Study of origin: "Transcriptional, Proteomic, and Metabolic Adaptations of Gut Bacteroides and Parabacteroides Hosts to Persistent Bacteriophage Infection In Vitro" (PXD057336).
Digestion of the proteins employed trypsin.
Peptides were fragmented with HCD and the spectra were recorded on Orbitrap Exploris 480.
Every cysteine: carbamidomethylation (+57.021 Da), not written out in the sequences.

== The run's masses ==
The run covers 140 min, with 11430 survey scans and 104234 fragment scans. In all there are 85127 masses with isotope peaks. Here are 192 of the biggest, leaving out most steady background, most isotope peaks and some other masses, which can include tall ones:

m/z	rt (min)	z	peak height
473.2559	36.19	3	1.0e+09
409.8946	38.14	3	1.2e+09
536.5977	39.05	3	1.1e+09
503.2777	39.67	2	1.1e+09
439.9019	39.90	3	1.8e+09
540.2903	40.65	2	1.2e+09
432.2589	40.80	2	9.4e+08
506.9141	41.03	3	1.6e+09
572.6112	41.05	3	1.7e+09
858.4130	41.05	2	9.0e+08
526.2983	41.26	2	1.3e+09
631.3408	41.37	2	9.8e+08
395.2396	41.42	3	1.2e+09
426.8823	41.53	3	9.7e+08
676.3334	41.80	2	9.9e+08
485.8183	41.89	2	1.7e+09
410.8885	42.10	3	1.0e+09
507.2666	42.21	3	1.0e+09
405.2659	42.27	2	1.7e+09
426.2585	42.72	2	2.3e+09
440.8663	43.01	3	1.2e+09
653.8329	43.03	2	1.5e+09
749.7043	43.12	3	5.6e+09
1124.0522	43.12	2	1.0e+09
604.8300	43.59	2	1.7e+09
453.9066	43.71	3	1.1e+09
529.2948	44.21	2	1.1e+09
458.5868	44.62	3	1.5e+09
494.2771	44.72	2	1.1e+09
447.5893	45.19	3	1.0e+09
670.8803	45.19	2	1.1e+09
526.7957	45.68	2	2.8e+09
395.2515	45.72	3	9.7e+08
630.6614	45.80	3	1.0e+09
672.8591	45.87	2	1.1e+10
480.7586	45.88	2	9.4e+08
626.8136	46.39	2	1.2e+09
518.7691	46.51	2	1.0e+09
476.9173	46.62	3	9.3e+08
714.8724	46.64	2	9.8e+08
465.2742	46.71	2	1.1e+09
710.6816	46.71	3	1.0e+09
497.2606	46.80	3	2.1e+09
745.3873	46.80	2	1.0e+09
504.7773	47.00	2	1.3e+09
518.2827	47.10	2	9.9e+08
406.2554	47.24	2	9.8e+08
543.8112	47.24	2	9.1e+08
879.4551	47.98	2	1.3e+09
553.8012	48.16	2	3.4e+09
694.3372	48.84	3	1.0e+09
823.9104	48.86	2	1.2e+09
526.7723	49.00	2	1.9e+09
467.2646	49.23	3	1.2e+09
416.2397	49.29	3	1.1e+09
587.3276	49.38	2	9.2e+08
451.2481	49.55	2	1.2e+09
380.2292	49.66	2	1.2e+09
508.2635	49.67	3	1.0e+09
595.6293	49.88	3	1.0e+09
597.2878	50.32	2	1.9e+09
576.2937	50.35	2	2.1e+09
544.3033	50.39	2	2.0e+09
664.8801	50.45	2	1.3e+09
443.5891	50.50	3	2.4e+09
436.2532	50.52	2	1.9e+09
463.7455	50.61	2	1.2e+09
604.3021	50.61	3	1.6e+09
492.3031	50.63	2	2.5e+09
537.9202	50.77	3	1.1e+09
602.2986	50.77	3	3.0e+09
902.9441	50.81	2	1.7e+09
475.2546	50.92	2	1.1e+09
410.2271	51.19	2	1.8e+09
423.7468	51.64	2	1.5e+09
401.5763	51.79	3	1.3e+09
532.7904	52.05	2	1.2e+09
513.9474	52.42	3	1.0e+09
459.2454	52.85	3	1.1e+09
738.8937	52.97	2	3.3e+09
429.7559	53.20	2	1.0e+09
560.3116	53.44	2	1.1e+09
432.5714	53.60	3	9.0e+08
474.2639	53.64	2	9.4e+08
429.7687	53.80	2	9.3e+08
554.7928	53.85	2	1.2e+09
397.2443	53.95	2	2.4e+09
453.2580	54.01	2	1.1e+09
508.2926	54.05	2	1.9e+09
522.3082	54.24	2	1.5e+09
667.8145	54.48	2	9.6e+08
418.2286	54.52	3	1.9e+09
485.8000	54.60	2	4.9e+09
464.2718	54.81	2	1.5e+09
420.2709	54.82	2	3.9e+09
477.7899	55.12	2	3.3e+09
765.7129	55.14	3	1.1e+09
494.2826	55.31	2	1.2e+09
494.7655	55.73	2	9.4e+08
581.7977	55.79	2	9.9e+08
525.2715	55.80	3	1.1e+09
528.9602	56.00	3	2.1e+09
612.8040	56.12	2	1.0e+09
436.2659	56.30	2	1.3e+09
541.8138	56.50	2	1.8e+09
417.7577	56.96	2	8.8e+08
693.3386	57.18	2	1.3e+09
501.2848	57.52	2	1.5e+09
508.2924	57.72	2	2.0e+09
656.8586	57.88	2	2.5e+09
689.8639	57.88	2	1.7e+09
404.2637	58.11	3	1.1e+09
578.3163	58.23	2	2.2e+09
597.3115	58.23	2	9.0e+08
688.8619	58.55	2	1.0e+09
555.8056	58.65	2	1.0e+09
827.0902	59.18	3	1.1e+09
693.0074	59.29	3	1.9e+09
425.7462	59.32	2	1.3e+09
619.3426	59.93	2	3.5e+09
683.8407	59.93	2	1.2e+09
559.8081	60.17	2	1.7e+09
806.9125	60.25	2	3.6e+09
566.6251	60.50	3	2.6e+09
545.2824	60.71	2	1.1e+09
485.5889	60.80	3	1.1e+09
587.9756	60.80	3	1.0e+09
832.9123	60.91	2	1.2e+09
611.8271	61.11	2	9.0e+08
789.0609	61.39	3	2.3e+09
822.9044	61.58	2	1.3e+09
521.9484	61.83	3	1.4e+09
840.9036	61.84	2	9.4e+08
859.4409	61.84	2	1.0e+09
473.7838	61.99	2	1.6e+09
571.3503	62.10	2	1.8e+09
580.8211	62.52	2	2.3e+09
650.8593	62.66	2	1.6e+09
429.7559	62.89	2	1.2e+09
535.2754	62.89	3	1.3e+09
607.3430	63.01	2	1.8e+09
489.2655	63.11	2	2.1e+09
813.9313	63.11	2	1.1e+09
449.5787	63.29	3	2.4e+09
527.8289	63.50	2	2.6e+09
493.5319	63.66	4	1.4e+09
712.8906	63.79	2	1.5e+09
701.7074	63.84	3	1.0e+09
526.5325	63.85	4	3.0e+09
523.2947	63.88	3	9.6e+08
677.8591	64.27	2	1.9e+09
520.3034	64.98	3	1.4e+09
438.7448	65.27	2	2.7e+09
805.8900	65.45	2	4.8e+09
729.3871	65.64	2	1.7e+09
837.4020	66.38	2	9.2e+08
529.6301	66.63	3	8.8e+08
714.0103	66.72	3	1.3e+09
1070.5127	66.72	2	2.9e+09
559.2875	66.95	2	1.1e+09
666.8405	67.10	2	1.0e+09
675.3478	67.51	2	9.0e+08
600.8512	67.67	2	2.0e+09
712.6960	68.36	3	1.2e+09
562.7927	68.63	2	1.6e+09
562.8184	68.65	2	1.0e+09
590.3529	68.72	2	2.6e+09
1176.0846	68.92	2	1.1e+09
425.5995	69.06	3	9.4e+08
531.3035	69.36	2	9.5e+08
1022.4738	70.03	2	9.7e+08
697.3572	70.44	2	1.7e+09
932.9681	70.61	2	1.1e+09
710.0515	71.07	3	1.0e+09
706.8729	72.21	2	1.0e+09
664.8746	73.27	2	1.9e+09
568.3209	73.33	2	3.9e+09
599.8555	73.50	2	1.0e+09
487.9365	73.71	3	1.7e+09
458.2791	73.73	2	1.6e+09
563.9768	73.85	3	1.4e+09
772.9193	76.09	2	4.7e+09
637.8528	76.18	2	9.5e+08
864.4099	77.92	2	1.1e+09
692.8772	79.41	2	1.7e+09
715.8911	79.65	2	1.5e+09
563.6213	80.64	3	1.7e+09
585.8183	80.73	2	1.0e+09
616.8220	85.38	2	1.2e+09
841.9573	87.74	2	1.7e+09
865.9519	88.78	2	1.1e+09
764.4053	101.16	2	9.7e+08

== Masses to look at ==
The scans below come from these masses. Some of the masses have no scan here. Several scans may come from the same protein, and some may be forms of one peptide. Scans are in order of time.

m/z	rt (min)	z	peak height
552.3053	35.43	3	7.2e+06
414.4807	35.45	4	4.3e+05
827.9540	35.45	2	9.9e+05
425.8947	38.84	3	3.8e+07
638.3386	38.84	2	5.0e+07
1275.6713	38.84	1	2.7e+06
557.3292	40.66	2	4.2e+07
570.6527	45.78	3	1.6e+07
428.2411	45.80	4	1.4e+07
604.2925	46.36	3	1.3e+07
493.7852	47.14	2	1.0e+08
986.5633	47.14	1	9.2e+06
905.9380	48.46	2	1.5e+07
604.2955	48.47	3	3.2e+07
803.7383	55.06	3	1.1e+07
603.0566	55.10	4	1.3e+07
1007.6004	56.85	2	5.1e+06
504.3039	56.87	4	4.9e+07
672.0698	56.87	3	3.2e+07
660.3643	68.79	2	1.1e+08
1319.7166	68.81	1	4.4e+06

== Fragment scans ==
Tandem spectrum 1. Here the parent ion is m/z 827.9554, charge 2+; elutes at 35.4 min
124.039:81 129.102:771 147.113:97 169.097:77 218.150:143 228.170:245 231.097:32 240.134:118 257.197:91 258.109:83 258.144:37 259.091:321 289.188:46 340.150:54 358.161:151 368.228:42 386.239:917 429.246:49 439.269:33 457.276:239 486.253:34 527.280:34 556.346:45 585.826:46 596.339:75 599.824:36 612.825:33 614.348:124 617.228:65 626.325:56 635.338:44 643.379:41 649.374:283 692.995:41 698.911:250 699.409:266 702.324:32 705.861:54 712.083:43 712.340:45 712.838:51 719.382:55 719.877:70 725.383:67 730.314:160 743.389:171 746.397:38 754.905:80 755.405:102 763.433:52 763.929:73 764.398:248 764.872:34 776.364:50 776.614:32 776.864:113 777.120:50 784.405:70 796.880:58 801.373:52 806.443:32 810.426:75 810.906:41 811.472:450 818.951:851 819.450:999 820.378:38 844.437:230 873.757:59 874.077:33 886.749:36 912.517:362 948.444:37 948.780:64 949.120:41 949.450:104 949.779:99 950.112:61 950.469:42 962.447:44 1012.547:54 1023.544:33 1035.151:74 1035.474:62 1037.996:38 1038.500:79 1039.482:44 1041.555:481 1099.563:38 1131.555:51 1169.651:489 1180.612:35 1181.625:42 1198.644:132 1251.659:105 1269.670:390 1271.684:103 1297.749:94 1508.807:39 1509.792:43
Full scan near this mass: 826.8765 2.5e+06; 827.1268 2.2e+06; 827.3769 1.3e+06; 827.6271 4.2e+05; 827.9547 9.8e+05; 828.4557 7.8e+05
Shortlist:
* EEVKKETPASVAPAAK	0.99
Source protein: Translation initiation factor IF-2 (infB, A0AAQ0LRA3, Bacteroides intestinalis)
Peak labels:
y1: 147.11
y2: 218.15
y3: 289.19
y4: 386.24
y5: 457.28
y6: 556.35
y7: 643.38
y9: 811.47
y10: 912.52
y11: 1041.56
y12: 1169.65
y13: 1297.75
y13²⁺: 649.37
y14²⁺: 698.91
y15²⁺: 763.43
b2: 259.09
b3: 358.16
b4: 486.25
b5: 614.35
b6: 743.39
b7: 844.44
b10: 1099.56
b11: 1198.64
b11²⁺: 599.82
b12: 1269.67
b12²⁺: 635.34
b14²⁺: 719.38
b15: 1508.81
b15²⁺: 754.91
y1-H2O: 129.10
y4-H2O: 368.23
y11-H2O: 1023.54
b3-H2O: 340.15
b5-H2O: 596.34
b6-H2O: 725.38
b11-H2O: 1180.61
b12-H2O: 1251.66
b12-H2O²⁺: 626.33
b15-NH3²⁺: 746.40
a2: 231.10
prec-H2O²⁺: 818.95
prec-NH3²⁺: 819.45
int(PA): 169.10
int(VK): 228.17
int(APA): 240.13
int(KK): 257.20
int(KE): 258.14
y14²⁺ M+1: 699.41
b14²⁺ M+1: 719.88
b15²⁺ M+1: 755.41
y15²⁺ M+1: 763.93
b11-H2O M+1: 1181.63

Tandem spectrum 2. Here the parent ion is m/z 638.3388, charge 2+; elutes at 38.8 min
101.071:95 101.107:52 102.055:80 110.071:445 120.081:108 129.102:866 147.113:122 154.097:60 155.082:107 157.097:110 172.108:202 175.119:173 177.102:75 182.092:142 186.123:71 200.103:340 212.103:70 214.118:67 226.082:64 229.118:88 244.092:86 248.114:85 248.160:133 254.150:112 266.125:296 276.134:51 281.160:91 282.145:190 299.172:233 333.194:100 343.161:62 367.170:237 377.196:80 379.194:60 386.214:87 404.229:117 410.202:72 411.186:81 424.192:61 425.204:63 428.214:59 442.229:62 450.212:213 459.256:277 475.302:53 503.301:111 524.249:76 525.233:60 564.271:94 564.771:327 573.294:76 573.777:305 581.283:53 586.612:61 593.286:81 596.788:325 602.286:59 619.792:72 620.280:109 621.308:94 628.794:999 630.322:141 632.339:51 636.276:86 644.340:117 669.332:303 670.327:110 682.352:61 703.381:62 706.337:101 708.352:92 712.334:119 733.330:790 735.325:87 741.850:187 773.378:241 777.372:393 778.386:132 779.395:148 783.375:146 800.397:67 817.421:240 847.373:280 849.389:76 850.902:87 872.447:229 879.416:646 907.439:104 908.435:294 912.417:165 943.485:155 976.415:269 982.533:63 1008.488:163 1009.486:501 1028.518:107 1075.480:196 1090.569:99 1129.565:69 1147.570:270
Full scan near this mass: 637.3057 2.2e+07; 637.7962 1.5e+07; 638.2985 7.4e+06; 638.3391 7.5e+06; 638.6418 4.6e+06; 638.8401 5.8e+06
Shortlist:
* KGFAVEANPNTK	0.99
Source protein: Translation initiation factor IF-2 (infB, A0AAQ0LRA3, Bacteroides intestinalis)
Peak labels:
y1: 147.11
y2: 248.16
y4: 459.26
y5: 573.29
y6: 644.34
y7: 773.38
y8: 872.45
y9: 943.49
y11: 1147.57
b2: 186.12
b3: 333.19
b4: 404.23
b5: 503.30
b6: 632.34
b7: 703.38
b8: 817.42
b10: 1028.52
b11: 1129.57
y1-H2O: 129.10
y4-NH3: 442.23
y8-NH3²⁺: 428.21
b4-H2O: 386.21
b8-NH3: 800.40
a1: 101.11
a5: 475.30
Imm-E: 102.06
Imm-F: 120.08
Likely also present: QAVENPADGAM[Oxidation]R/2 at m/z 637.79, with y1 175.12, b2 200.10, b3 299.17, y4 450.21, y6 636.28, y7 733.33, y8 847.37, y9 976.42, y10 1075.48

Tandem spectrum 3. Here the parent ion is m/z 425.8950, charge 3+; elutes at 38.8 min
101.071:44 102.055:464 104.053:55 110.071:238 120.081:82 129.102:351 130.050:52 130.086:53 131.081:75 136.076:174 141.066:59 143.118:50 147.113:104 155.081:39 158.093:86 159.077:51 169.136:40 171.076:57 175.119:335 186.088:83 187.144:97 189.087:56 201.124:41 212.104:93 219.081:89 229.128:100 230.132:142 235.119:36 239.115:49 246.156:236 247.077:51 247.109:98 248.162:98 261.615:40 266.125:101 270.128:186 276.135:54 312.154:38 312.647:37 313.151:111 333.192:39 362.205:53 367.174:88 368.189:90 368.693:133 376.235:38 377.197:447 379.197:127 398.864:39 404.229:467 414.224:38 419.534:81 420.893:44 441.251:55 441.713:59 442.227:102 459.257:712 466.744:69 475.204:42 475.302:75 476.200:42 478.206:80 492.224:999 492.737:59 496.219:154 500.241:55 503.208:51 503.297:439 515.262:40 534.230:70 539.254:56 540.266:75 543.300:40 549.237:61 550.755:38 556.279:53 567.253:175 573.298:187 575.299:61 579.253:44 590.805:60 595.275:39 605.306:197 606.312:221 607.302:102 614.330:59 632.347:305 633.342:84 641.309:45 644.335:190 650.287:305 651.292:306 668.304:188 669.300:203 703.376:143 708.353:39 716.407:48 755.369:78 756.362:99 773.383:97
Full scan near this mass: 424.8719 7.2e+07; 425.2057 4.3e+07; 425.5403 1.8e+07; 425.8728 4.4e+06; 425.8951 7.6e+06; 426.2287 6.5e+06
Same neutral mass as scan 2, in a different charge state and at about the same time. Recurring here: scan 2's b6, b7, y1, y2, y4, y5, y6 and y7.
Shortlist:
* KGFAVEANPNTK	0.99
Source protein: Translation initiation factor IF-2 (infB, A0AAQ0LRA3, Bacteroides intestinalis)
Peak labels:
y1: 147.11
y2: 248.16
y3: 362.21
y4: 459.26
y4²⁺: 230.13
y5: 573.30
y6: 644.34
y7: 773.38
b3: 333.19
b4: 404.23
b5: 503.30
b6: 632.35
b7: 703.38
y1-H2O: 129.10
y1-NH3: 130.09
y4-H2O: 441.25
y4-NH3: 442.23
y5-NH3: 556.28
y7-H2O: 755.37
y7-NH3: 756.36
b3-H2O²⁺: 158.09
b6-H2O: 614.33
a4: 376.24
a5: 475.30
int(GFA): 276.14
int(PNT): 313.15
Imm-E: 102.06
Imm-F: 120.08
Likely also present: AGHTEATIDMAR/3 at m/z 424.87, with y1 175.12, y2 246.16, b3 266.13, b4 367.17, y3 377.20, y4 492.22, b5 496.22, b6 567.25, y5 605.31, b7 668.30

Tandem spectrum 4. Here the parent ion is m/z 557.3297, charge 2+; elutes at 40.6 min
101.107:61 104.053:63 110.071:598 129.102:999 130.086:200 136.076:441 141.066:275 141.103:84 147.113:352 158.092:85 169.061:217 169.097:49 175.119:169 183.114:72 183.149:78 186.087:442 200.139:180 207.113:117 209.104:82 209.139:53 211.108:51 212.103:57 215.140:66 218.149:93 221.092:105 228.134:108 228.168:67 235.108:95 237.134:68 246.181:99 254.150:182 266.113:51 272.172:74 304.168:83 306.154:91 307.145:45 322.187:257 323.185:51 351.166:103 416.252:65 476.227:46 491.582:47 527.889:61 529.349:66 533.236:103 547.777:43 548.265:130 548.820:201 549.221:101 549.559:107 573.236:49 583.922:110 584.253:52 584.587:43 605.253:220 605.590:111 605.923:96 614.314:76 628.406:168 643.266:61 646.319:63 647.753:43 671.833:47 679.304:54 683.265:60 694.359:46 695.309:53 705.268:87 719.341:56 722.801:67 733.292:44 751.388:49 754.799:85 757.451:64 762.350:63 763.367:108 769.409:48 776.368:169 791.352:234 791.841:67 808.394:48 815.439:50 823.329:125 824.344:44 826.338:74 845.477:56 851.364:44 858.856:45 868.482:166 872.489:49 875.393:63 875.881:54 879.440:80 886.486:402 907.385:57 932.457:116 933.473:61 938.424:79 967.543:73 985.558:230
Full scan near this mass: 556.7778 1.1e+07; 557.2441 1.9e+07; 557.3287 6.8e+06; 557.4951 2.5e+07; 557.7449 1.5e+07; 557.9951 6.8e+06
Shortlist:
* KVEEPVSVVK	0.99
Source protein: Translation initiation factor IF-2 (infB, A0AAQ0LRA3, Bacteroides intestinalis)
Peak labels:
y1: 147.11
y2: 246.18
y6: 628.41
y7: 757.45
y8: 886.49
y9: 985.56
b2: 228.17
b7: 769.41
b8: 868.48
b9: 967.54
y1-H2O: 129.10
y1-NH3: 130.09
b7-H2O: 751.39
a1: 101.11
prec-NH3²⁺: 548.82

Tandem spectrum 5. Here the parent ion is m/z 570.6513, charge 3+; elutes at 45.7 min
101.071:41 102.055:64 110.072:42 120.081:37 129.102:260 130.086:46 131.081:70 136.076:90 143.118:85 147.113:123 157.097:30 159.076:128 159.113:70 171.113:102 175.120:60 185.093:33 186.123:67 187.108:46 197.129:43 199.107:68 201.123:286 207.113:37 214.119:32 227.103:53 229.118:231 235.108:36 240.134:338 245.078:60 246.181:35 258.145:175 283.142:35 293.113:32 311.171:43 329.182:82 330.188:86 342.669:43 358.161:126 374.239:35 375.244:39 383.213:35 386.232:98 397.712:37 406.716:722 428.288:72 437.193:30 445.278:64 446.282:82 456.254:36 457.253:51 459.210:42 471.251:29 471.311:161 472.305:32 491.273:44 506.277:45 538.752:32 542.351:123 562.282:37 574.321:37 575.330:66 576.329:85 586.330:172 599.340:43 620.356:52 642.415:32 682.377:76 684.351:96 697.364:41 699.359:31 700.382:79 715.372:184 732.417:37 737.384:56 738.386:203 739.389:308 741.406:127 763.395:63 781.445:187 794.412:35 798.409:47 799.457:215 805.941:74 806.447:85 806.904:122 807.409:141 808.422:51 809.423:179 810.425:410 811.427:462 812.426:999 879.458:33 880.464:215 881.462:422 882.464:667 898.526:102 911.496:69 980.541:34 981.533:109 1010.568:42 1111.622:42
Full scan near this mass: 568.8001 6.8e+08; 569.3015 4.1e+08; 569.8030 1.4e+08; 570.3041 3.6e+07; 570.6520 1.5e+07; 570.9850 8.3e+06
Shortlist:
* VEEIKTVVPEDARPK	0.99
Source protein: Translation initiation factor IF-2 (infB, A0AAQ0LRA3, Bacteroides intestinalis)
Peak labels:
y1: 147.11
y4: 471.31
y5: 586.33
y6: 715.37
y7: 812.43
y7²⁺: 406.72
y8: 911.50
y8²⁺: 456.25
y9: 1010.57
y10: 1111.62
y11²⁺: 620.36
y14²⁺: 805.94
b2: 229.12
b3: 358.16
b4: 471.25
b5: 599.34
b6: 700.38
b7: 799.46
b8: 898.53
y1-H2O: 129.10
y1-NH3: 130.09
y6-H2O: 697.36
y7-H2O: 794.41
y7-H2O²⁺: 397.71
y13-H2O²⁺: 732.42
b6-H2O: 682.38
b7-H2O: 781.45
a2: 201.12
int(KTVV): 428.29
Imm-E: 102.06
y14²⁺ M+1: 806.45

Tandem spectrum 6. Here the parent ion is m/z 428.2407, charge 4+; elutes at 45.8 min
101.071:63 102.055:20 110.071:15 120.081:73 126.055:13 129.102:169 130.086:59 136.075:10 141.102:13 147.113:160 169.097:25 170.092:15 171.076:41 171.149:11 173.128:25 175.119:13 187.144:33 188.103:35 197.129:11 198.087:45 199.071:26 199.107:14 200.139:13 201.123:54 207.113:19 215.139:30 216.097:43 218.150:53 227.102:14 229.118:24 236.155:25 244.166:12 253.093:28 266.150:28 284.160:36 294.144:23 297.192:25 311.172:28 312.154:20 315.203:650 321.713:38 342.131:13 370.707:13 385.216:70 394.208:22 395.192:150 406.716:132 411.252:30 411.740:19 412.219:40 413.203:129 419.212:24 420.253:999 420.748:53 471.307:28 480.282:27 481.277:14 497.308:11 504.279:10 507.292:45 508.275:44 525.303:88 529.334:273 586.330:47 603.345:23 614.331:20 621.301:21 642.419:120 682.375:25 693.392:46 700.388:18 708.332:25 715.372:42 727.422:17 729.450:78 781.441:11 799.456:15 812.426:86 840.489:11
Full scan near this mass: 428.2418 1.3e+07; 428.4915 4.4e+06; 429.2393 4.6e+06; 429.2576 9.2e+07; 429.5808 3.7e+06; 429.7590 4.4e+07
The same neutral mass as scan 5, at another charge and at about the same time. The peaks in common include that scan's b6, b7, y1, y4, y5, y6, y7 and y7²⁺.
Shortlist:
* VEEIKTVVPEDARPK	0.99
Source protein: Translation initiation factor IF-2 (infB, A0AAQ0LRA3, Bacteroides intestinalis)
Peak labels:
y1: 147.11
y2: 244.17
y4: 471.31
y4²⁺: 236.16
y5: 586.33
y6: 715.37
y7: 812.43
y7²⁺: 406.72
b2: 229.12
b6: 700.39
b7: 799.46
y1-H2O: 129.10
y1-NH3: 130.09
b6-H2O: 682.38
b7-H2O: 781.44
a2: 201.12
Imm-E: 102.06

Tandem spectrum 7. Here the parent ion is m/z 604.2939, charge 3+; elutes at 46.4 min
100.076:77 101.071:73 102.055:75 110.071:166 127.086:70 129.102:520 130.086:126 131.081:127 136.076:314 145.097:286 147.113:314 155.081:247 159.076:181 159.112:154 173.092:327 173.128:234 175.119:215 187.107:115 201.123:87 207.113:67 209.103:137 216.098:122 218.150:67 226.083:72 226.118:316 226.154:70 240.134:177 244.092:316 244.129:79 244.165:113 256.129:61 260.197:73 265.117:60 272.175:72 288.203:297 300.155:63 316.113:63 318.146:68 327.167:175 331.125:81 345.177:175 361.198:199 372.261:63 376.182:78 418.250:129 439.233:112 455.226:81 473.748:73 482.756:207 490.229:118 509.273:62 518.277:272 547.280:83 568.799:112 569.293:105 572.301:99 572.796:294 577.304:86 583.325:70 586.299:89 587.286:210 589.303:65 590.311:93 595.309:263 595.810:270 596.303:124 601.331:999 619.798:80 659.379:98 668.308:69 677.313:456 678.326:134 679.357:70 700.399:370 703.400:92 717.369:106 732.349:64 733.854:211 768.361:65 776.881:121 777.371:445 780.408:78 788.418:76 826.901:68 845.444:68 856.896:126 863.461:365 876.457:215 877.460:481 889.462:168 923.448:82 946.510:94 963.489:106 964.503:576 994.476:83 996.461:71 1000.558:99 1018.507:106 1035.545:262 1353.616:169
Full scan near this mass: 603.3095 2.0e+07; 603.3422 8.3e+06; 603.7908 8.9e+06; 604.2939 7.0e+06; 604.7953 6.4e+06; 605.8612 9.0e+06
Shortlist:
* ASVSIDGYETETADKPK	0.99
Source protein: Translation initiation factor IF-2 (infB, A0AAQ0LRA3, Bacteroides intestinalis)
Peak labels:
y1: 147.11
y2: 244.17
y3: 372.26
y7: 788.42
y8: 889.46
y9: 1018.51
y11²⁺: 619.80
y12: 1353.62
y12²⁺: 677.31
y13²⁺: 733.85
y14²⁺: 777.37
y15²⁺: 826.90
b2: 159.08
b4: 345.18
y1-H2O: 129.10
y1-NH3: 130.09
y2-H2O: 226.15
y12-H2O²⁺: 668.31
y14-H2O²⁺: 768.36
b3-H2O: 240.13
b4-H2O: 327.17
a2: 131.08
Imm-E: 102.06
Imm-Y: 136.08

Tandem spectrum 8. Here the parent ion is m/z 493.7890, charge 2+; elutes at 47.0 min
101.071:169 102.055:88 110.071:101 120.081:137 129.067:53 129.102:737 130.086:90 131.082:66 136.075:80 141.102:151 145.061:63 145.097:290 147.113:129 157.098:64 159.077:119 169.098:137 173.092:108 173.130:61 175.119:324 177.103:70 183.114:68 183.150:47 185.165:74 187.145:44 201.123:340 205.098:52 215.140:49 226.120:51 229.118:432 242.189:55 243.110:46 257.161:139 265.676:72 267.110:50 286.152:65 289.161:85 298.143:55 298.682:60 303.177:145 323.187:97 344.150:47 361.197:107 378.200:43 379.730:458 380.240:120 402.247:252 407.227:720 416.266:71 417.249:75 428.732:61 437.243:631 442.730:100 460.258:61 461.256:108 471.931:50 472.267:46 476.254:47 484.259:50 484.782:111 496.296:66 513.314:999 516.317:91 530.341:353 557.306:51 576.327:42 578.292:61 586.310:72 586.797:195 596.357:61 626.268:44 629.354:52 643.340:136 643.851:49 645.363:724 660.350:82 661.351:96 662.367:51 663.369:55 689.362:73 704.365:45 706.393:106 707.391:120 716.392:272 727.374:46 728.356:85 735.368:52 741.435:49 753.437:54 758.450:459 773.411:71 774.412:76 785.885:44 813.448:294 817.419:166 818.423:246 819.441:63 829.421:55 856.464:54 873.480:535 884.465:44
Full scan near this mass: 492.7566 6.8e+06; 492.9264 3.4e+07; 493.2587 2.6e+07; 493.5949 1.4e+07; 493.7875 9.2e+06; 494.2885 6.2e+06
Shortlist:
* IDLDKLNR	0.90
Source protein: Translation initiation factor IF-2 (infB, A0AAQ0LRA3, Bacteroides intestinalis)
Peak labels:
y1: 175.12
y2: 289.16
y3: 402.25
y4: 530.34
y4²⁺: 265.68
y5: 645.36
y5²⁺: 323.19
y6: 758.45
y6²⁺: 379.73
y7: 873.48
y7²⁺: 437.24
b2: 229.12
y4-NH3: 513.31
y4-NH3²⁺: 257.16
y7-NH3²⁺: 428.73
a2: 201.12
prec-H2O²⁺: 484.78
Likely also present: TAPAEVLER/2 at m/z 493.27, with b2 173.09, y3 417.25, y4 516.32, y6 716.39, y7 813.45

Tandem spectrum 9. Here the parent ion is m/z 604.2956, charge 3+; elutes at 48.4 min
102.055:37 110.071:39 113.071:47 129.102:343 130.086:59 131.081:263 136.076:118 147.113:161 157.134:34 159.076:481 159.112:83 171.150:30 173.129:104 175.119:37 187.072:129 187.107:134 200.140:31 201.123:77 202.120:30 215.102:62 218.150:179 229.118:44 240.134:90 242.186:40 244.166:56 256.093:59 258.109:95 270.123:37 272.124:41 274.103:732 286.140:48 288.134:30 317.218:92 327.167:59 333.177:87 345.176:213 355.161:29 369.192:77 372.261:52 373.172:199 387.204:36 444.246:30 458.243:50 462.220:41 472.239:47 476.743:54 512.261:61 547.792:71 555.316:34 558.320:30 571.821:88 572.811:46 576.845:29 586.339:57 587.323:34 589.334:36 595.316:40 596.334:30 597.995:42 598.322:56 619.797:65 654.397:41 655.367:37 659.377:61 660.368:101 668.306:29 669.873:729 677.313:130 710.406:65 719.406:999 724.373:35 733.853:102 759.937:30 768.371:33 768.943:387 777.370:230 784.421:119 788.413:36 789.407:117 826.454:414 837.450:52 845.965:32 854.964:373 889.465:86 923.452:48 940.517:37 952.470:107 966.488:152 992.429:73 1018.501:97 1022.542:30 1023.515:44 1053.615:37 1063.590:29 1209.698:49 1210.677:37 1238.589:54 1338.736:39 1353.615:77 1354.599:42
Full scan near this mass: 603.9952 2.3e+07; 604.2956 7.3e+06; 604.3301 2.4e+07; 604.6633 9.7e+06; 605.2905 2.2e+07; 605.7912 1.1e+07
Same precursor as scan 7, but 2 min later. Recurring here: scan 7's y7, y8, y9, y11²⁺, y12, y12²⁺, y13²⁺ and y14²⁺.
Shortlist:
* ASVSIDGYETETADKPK	0.99
Source protein: Translation initiation factor IF-2 (infB, A0AAQ0LRA3, Bacteroides intestinalis)
Peak labels:
y1: 147.11
y2: 244.17
y3: 372.26
y5: 558.32
y6: 659.38
y7: 788.41
y8: 889.47
y9: 1018.50
y11: 1238.59
y11²⁺: 619.80
y12: 1353.62
y12²⁺: 677.31
y13²⁺: 733.85
y14²⁺: 777.37
b2: 159.08
b4: 345.18
y1-H2O: 129.10
y1-NH3: 130.09
y12-H2O²⁺: 668.31
y14-H2O²⁺: 768.37
b3-H2O: 240.13
b4-H2O: 327.17
a2: 131.08
int(IDG): 286.14
Imm-E: 102.06
Imm-Y: 136.08
Likely also present: TGDVVEGVIRPPKEGEK/3 at m/z 603.99, with b3 274.10, y3 333.18, b4 373.17, y4 462.22, b5 472.24, y7 784.42, y8 940.52, y11 1209.70, y12 1338.74

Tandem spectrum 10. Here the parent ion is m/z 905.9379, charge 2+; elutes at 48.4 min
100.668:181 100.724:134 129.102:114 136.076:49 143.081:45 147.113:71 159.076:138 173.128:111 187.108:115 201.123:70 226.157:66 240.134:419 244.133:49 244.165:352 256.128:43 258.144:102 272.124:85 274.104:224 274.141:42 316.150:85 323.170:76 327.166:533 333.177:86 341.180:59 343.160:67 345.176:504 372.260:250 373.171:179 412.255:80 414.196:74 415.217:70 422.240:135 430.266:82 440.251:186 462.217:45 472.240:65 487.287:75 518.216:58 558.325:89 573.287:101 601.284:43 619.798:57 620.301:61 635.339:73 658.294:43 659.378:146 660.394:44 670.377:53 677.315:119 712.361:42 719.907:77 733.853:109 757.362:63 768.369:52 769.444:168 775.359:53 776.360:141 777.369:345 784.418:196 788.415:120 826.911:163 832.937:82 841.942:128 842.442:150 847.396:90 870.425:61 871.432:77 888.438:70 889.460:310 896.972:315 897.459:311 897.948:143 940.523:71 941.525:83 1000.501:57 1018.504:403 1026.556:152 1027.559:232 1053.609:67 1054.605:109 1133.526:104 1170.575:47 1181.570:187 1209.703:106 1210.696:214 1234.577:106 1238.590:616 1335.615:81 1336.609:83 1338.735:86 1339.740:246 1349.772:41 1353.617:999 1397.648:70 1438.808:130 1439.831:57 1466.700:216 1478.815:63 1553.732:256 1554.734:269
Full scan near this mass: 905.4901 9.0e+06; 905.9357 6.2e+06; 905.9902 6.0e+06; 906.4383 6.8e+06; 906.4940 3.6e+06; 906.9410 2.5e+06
Same neutral mass as scan 7, in a different charge state, but 2 min later. Shared peaks include scan 7's y8, y9, y11²⁺, y12, y12²⁺, y13²⁺, y14²⁺ and y15²⁺.
Shortlist:
* ASVSIDGYETETADKPK	0.99
Source protein: Translation initiation factor IF-2 (infB, A0AAQ0LRA3, Bacteroides intestinalis)
Peak labels:
y1: 147.11
y2: 244.17
y3: 372.26
y4: 487.29
y5: 558.33
y6: 659.38
y7: 788.42
y8: 889.46
y9: 1018.50
y10: 1181.57
y11: 1238.59
y11²⁺: 619.80
y12: 1353.62
y12²⁺: 677.32
y13: 1466.70
y13²⁺: 733.85
y14: 1553.73
y14²⁺: 777.37
y15²⁺: 826.91
y16²⁺: 870.43
b2: 159.08
b3: 258.14
b4: 345.18
b6: 573.29
y1-H2O: 129.10
y2-H2O: 226.16
y9-H2O: 1000.50
y12-H2O: 1335.62
y14-H2O²⁺: 768.37
b3-H2O: 240.13
b4-H2O: 327.17
b5-H2O: 440.25
b8-H2O: 775.36
int(SI-CO): 173.13
int(SV): 187.11
int(SI): 201.12
int(SVS-H2O): 256.13
int(SVS): 274.14
int(SID): 316.15
int(DKP): 341.18
int(VSID): 415.22
Imm-Y: 136.08
y11²⁺ M+1: 620.30
y12-H2O M+1: 1336.61
y14 M+1: 1554.73
Likely also present: TGDVVEGVIRPPKEGEK/2 at m/z 905.49, with b3 274.10, y3 333.18, b4 373.17, y4 462.22, b5 472.24, b6 601.28, y7 784.42, y8 940.52, b10 1026.56, y9 1053.61, y12 1338.74

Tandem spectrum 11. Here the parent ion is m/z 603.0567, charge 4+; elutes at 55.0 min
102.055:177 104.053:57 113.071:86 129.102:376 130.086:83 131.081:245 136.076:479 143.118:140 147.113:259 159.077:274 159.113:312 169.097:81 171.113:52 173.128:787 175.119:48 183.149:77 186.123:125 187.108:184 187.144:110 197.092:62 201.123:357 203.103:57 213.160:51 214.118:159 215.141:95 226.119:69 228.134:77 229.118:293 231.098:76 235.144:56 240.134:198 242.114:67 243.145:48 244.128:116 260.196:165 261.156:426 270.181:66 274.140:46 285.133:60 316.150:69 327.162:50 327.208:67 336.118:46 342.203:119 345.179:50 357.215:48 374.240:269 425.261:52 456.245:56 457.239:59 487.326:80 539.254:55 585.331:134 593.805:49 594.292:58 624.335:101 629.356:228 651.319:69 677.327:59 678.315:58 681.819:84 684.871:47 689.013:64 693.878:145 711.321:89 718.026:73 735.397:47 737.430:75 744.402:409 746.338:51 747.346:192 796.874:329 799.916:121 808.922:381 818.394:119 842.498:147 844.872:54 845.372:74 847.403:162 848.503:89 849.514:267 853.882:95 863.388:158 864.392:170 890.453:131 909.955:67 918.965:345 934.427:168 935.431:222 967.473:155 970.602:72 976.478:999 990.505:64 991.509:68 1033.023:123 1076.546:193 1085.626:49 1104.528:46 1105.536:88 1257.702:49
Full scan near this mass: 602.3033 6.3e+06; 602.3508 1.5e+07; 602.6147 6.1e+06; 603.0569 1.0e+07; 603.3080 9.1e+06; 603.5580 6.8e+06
Compared with scan 9, this peptide measures about 598.33 Da heavier. The peaks in common include scan 9's b2, b4 and y1. Shifted by that mass, divided by the ion's charge: that scan's y2 to 842.50 (y7 here), y3 to 970.60 (y8 here), y6 to 1257.70 (y11 here), y11²⁺ to 918.97 (y16²⁺ here), y12²⁺ to 976.48 (y17²⁺ here).
Shortlist:
* ASVSIDGYETETADKPKVEEIK	0.99
Source protein: Translation initiation factor IF-2 (infB, A0AAQ0LRA3, Bacteroides intestinalis)
Peak labels:
y1: 147.11
y2: 260.20
y7: 842.50
y8: 970.60
y9: 1085.63
y11: 1257.70
y11²⁺: 629.36
y12²⁺: 693.88
y13²⁺: 744.40
y14²⁺: 808.92
y15²⁺: 890.45
y16²⁺: 918.97
y17²⁺: 976.48
y17³⁺: 651.32
y18²⁺: 1033.02
y18³⁺: 689.01
y19²⁺: 1076.55
y19³⁺: 718.03
b2: 159.08
b4: 345.18
y1-H2O: 129.10
y1-NH3: 130.09
y12-H2O²⁺: 684.87
y13-H2O²⁺: 735.40
y14-H2O²⁺: 799.92
y16-H2O²⁺: 909.96
y17-H2O²⁺: 967.47
b3-H2O: 240.13
a2: 131.08
int(SVS): 274.14
int(SID): 316.15
int(DGY): 336.12
int(KVE): 357.22
Imm-E: 102.06
Imm-Y: 136.08
Likely also present: VGIAWNESAEK/2 at m/z 602.30, with b3 270.18, y7 863.39, y8 934.43, y10 1104.53

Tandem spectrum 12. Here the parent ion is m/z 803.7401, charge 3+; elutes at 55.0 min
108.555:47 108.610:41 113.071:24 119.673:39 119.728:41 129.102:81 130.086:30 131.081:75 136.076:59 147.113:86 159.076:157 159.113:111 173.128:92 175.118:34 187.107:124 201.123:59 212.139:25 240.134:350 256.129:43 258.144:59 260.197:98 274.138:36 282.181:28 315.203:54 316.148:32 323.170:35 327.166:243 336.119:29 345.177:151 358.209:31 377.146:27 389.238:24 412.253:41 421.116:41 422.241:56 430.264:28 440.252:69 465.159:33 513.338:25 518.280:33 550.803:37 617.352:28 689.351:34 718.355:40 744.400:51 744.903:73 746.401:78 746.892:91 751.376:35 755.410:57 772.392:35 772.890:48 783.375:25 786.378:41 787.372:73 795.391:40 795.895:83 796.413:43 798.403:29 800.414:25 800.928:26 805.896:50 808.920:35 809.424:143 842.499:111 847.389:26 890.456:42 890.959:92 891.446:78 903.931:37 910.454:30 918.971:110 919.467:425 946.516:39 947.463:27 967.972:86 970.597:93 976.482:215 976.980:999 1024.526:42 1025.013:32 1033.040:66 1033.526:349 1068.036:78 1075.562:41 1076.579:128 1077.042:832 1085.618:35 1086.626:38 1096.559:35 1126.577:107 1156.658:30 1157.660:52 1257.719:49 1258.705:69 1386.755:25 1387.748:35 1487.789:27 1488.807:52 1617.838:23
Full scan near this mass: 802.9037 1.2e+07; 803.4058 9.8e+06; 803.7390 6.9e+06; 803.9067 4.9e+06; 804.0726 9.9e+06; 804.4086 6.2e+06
Same neutral mass as scan 11, in a different charge state and at about the same time. Shared peaks include that scan's y8, y9, y11, y13²⁺, y14²⁺, y15²⁺, y16²⁺ and y17²⁺.
Shortlist:
* ASVSIDGYETETADKPKVEEIK	0.99
Source protein: Translation initiation factor IF-2 (infB, A0AAQ0LRA3, Bacteroides intestinalis)
Peak labels:
y1: 147.11
y2: 260.20
y3: 389.24
y4: 518.28
y5: 617.35
y7: 842.50
y8: 970.60
y9: 1085.62
y10: 1156.66
y11: 1257.72
y12: 1386.76
y13: 1487.79
y13²⁺: 744.40
y14²⁺: 808.92
y15²⁺: 890.46
y16²⁺: 918.97
y17²⁺: 976.48
b2: 159.08
b3: 258.14
b4: 345.18
y1-H2O: 129.10
y1-NH3: 130.09
y14-NH3²⁺: 800.41
y16-NH3²⁺: 910.45
y17-NH3²⁺: 967.97
y18-NH3²⁺: 1024.53
y19-NH3²⁺: 1068.04
b3-H2O: 240.13
b4-H2O: 327.17
b5-H2O: 440.25
a2: 131.08
int(SVS-H2O): 256.13
int(SVS): 274.14
int(SID): 316.15
int(DGY): 336.12
int(DGYE): 465.16
Imm-Y: 136.08
y13²⁺ M+1: 744.90
y9 M+1: 1086.63
y12 M+1: 1387.75

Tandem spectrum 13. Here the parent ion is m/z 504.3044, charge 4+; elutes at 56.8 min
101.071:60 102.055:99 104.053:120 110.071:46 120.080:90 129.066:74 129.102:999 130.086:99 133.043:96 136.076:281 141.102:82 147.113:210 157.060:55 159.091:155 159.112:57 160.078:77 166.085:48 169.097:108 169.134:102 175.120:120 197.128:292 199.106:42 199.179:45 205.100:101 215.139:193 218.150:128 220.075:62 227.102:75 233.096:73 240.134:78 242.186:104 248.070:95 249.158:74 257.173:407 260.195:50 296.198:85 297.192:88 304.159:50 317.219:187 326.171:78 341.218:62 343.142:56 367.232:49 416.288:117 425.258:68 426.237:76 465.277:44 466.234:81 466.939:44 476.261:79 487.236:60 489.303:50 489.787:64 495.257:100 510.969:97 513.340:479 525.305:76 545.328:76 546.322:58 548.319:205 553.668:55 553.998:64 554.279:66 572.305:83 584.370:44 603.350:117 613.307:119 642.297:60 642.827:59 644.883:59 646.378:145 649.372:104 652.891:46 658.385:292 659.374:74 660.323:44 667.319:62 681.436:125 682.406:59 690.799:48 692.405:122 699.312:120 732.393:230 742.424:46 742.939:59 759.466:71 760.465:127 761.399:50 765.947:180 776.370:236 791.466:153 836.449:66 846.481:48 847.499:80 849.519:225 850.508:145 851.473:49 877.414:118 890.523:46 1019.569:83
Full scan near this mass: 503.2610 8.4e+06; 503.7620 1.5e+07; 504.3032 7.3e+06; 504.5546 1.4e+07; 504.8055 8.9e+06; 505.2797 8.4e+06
Shortlist:
* EILKPEVVEKPAPAPVVAK	0.99
Source protein: Translation initiation factor IF-2 (infB, A0AAQ0LRA3, Bacteroides intestinalis)
Peak labels:
y1: 147.11
y2: 218.15
y3: 317.22
y3²⁺: 159.11
y4: 416.29
y5: 513.34
y5²⁺: 257.17
y6: 584.37
y7: 681.44
y7²⁺: 341.22
y9: 849.52
y9²⁺: 425.26
y10²⁺: 489.30
y13²⁺: 652.89
y15²⁺: 765.95
y15³⁺: 510.97
y16³⁺: 553.67
y1-H2O: 129.10
y1-NH3: 130.09
b6-H2O: 692.41
b7-H2O: 791.47
b8-H2O: 890.52
b9-H2O: 1019.57
b12-H2O²⁺: 658.39
b14-H2O²⁺: 742.42
a1: 102.06
a2: 215.14
int(APA): 240.13
int(PVV): 296.20
int(KPA): 297.19
int(PEV): 326.17
int(APVV): 367.23
int(EKPA): 426.24
int(PEVVE): 554.28
y16³⁺ M+1: 554.00

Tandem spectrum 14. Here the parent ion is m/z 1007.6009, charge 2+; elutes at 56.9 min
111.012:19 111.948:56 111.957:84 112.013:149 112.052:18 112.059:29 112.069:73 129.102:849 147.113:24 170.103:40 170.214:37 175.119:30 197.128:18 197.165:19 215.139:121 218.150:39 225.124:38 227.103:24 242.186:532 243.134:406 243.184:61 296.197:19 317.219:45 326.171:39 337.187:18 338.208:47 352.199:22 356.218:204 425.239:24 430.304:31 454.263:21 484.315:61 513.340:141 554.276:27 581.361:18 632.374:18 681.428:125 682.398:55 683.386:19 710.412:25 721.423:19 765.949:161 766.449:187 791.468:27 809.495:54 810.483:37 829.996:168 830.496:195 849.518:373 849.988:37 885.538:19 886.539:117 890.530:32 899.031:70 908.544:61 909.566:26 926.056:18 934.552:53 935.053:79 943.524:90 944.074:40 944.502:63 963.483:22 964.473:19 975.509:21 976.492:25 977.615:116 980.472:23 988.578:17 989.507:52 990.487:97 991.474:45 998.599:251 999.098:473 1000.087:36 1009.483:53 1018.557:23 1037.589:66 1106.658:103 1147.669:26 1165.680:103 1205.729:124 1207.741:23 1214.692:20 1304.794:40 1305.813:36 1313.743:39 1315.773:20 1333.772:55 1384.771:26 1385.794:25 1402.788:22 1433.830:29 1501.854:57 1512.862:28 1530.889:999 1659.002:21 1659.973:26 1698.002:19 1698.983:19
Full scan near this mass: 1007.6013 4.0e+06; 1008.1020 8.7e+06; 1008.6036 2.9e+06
The same neutral mass as scan 13, in a different charge state and at about the same time. Shared peaks include scan 13's y1, y2, y3, y5, y7, y9 and y15²⁺.
Shortlist:
* EILKPEVVEKPAPAPVVAK	0.99
Source protein: Translation initiation factor IF-2 (infB, A0AAQ0LRA3, Bacteroides intestinalis)
Peak labels:
y1: 147.11
y2: 218.15
y3: 317.22
y5: 513.34
y7: 681.43
y9: 849.52
y10: 977.62
y11: 1106.66
y12: 1205.73
y13: 1304.79
y14: 1433.83
y15: 1530.89
y15²⁺: 765.95
y16²⁺: 830.00
y17²⁺: 886.54
b2: 243.13
b3: 356.22
b4: 484.32
b5: 581.36
b6: 710.41
b8: 908.54
b9: 1037.59
b10: 1165.68
b12: 1333.77
b14: 1501.85
b17²⁺: 899.03
b18²⁺: 934.55
y1-H2O: 129.10
b2-H2O: 225.12
b3-H2O: 338.21
b7-H2O: 791.47
b8-H2O: 890.53
b10-H2O: 1147.67
b12-H2O: 1315.77
a2: 215.14
prec-H2O²⁺: 998.60
prec-NH3²⁺: 999.10
int(PV): 197.13
int(PE): 227.10
int(LK): 242.19
int(PVV): 296.20
int(PEV): 326.17
int(PAPA): 337.19
int(PEVV): 425.24
int(KPEV): 454.26
y15²⁺ M+1: 766.45
y16²⁺ M+1: 830.50
b18²⁺ M+1: 935.05

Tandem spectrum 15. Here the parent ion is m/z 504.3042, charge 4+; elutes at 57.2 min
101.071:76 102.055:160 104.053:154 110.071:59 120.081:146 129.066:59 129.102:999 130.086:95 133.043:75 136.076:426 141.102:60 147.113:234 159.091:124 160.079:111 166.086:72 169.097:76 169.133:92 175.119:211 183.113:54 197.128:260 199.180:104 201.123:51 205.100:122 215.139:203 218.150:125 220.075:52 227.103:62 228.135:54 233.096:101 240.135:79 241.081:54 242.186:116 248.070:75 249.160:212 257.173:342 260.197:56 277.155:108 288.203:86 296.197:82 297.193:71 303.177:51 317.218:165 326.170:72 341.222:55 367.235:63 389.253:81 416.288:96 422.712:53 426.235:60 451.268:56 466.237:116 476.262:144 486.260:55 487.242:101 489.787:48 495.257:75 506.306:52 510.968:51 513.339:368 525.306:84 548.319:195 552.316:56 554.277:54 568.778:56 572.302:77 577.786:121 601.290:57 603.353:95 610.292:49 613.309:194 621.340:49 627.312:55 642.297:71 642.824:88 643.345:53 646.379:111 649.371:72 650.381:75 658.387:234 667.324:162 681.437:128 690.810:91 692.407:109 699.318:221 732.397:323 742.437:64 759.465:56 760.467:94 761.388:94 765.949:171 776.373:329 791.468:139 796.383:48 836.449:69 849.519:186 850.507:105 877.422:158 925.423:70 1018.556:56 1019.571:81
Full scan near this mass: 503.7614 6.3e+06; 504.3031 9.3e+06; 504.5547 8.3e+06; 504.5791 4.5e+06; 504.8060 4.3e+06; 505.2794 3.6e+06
Same neutral mass as scan 14, at another charge and at about the same time. The peaks in common include scan 14's y1, y2, y3, y5, y9 and y15²⁺.
Shortlist:
* EILKPEVVEKPAPAPVVAK	0.90
Source protein: Translation initiation factor IF-2 (infB, A0AAQ0LRA3, Bacteroides intestinalis)
Peak labels:
y1: 147.11
y2: 218.15
y3: 317.22
y4: 416.29
y5: 513.34
y5²⁺: 257.17
y7²⁺: 341.22
y9: 849.52
y15²⁺: 765.95
y15³⁺: 510.97
y1-H2O: 129.10
y1-NH3: 130.09
y2-NH3: 201.12
b7-H2O: 791.47
b9-H2O: 1019.57
b12-H2O²⁺: 658.39
a1: 102.06
a2: 215.14
int(APA): 240.14
int(PVV): 296.20
int(KPA): 297.19
int(PEV): 326.17
int(APVV): 367.24
int(EKPA): 426.24

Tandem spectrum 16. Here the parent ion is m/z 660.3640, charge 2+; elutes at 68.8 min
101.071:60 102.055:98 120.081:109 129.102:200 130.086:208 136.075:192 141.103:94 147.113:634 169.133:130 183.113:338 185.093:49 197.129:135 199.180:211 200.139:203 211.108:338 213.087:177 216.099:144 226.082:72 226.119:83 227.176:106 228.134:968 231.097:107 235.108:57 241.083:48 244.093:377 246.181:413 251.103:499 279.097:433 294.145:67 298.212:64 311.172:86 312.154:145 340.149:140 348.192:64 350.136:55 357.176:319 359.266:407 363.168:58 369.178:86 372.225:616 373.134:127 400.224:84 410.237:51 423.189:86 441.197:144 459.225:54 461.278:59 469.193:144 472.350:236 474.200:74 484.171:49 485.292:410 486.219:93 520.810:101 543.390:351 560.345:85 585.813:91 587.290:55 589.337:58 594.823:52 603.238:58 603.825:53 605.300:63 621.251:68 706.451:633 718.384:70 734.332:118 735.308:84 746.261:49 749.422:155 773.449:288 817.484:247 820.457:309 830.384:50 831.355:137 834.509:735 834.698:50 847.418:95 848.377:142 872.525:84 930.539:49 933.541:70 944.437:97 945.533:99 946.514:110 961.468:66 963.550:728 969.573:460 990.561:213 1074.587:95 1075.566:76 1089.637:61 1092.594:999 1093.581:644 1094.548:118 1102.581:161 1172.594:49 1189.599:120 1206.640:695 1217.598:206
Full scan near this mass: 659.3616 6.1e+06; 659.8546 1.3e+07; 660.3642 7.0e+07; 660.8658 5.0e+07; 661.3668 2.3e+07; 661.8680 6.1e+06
Shortlist:
* INEEQYALLVK	0.99
Source protein: Translation initiation factor IF-2 (infB, A0AAQ0LRA3, Bacteroides intestinalis)
Peak labels:
y1: 147.11
y2: 246.18
y3: 359.27
y4: 472.35
y5: 543.39
y6: 706.45
y7: 834.51
y8: 963.55
y9: 1092.59
y10: 1206.64
y10²⁺: 603.83
b2: 228.13
b3: 357.18
b4: 486.22
b7: 848.38
b8: 961.47
y1-H2O: 129.10
y1-NH3: 130.09
y7-NH3: 817.48
y8-H2O: 945.53
y9-H2O: 1074.59
y9-NH3: 1075.57
y10-NH3: 1189.60
y10-H2O²⁺: 594.82
b2-NH3: 211.11
b3-NH3: 340.15
b4-NH3: 469.19
b7-NH3: 831.36
b8-NH3: 944.44
a2: 200.14
int(LL-CO): 199.18
int(NE-CO): 216.10
int(NE-H2O): 226.08
int(LL): 227.18
int(YA): 235.11
int(NE): 244.09
int(ALL): 298.21
int(YAL): 348.19
int(QYA): 363.17
int(NEE): 373.13
int(YALL): 461.28
Imm-Q: 101.07
Imm-E: 102.06
Imm-Y: 136.08

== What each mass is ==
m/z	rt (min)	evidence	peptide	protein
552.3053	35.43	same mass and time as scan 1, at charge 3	EEVKKETPASVAPAAK	infB
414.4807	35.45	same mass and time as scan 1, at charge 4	EEVKKETPASVAPAAK	infB
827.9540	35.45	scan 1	EEVKKETPASVAPAAK	infB
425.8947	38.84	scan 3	KGFAVEANPNTK	infB
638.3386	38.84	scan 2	KGFAVEANPNTK	infB
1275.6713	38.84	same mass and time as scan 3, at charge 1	KGFAVEANPNTK	infB
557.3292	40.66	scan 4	KVEEPVSVVK	infB
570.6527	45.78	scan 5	VEEIKTVVPEDARPK	infB
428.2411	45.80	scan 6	VEEIKTVVPEDARPK	infB
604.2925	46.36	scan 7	ASVSIDGYETETADKPK	infB
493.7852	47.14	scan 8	IDLDKLNR	infB
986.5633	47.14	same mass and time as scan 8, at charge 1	IDLDKLNR	infB
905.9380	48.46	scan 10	ASVSIDGYETETADKPK	infB
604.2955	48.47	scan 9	ASVSIDGYETETADKPK	infB
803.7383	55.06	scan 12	ASVSIDGYETETADKPKVEEIK	infB
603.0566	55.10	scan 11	ASVSIDGYETETADKPKVEEIK	infB
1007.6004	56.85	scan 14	EILKPEVVEKPAPAPVVAK	infB
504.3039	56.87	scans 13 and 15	EILKPEVVEKPAPAPVVAK	infB
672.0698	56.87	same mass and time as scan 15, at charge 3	EILKPEVVEKPAPAPVVAK	infB
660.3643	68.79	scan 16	INEEQYALLVK	infB
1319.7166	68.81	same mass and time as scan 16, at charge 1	INEEQYALLVK	infB

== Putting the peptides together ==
- Scans 1, 2, 3, 4, 5, 6, 7, 8, 9, 10, 11, 12, 13, 14, 15 and 16: 9 peptides of Translation initiation factor IF-2 (infB, A0AAQ0LRA3, Bacteroides intestinalis). These scans cover residues 26-48, 75-106, 113-120, 131-140 and 183-217 of its 1028 residues.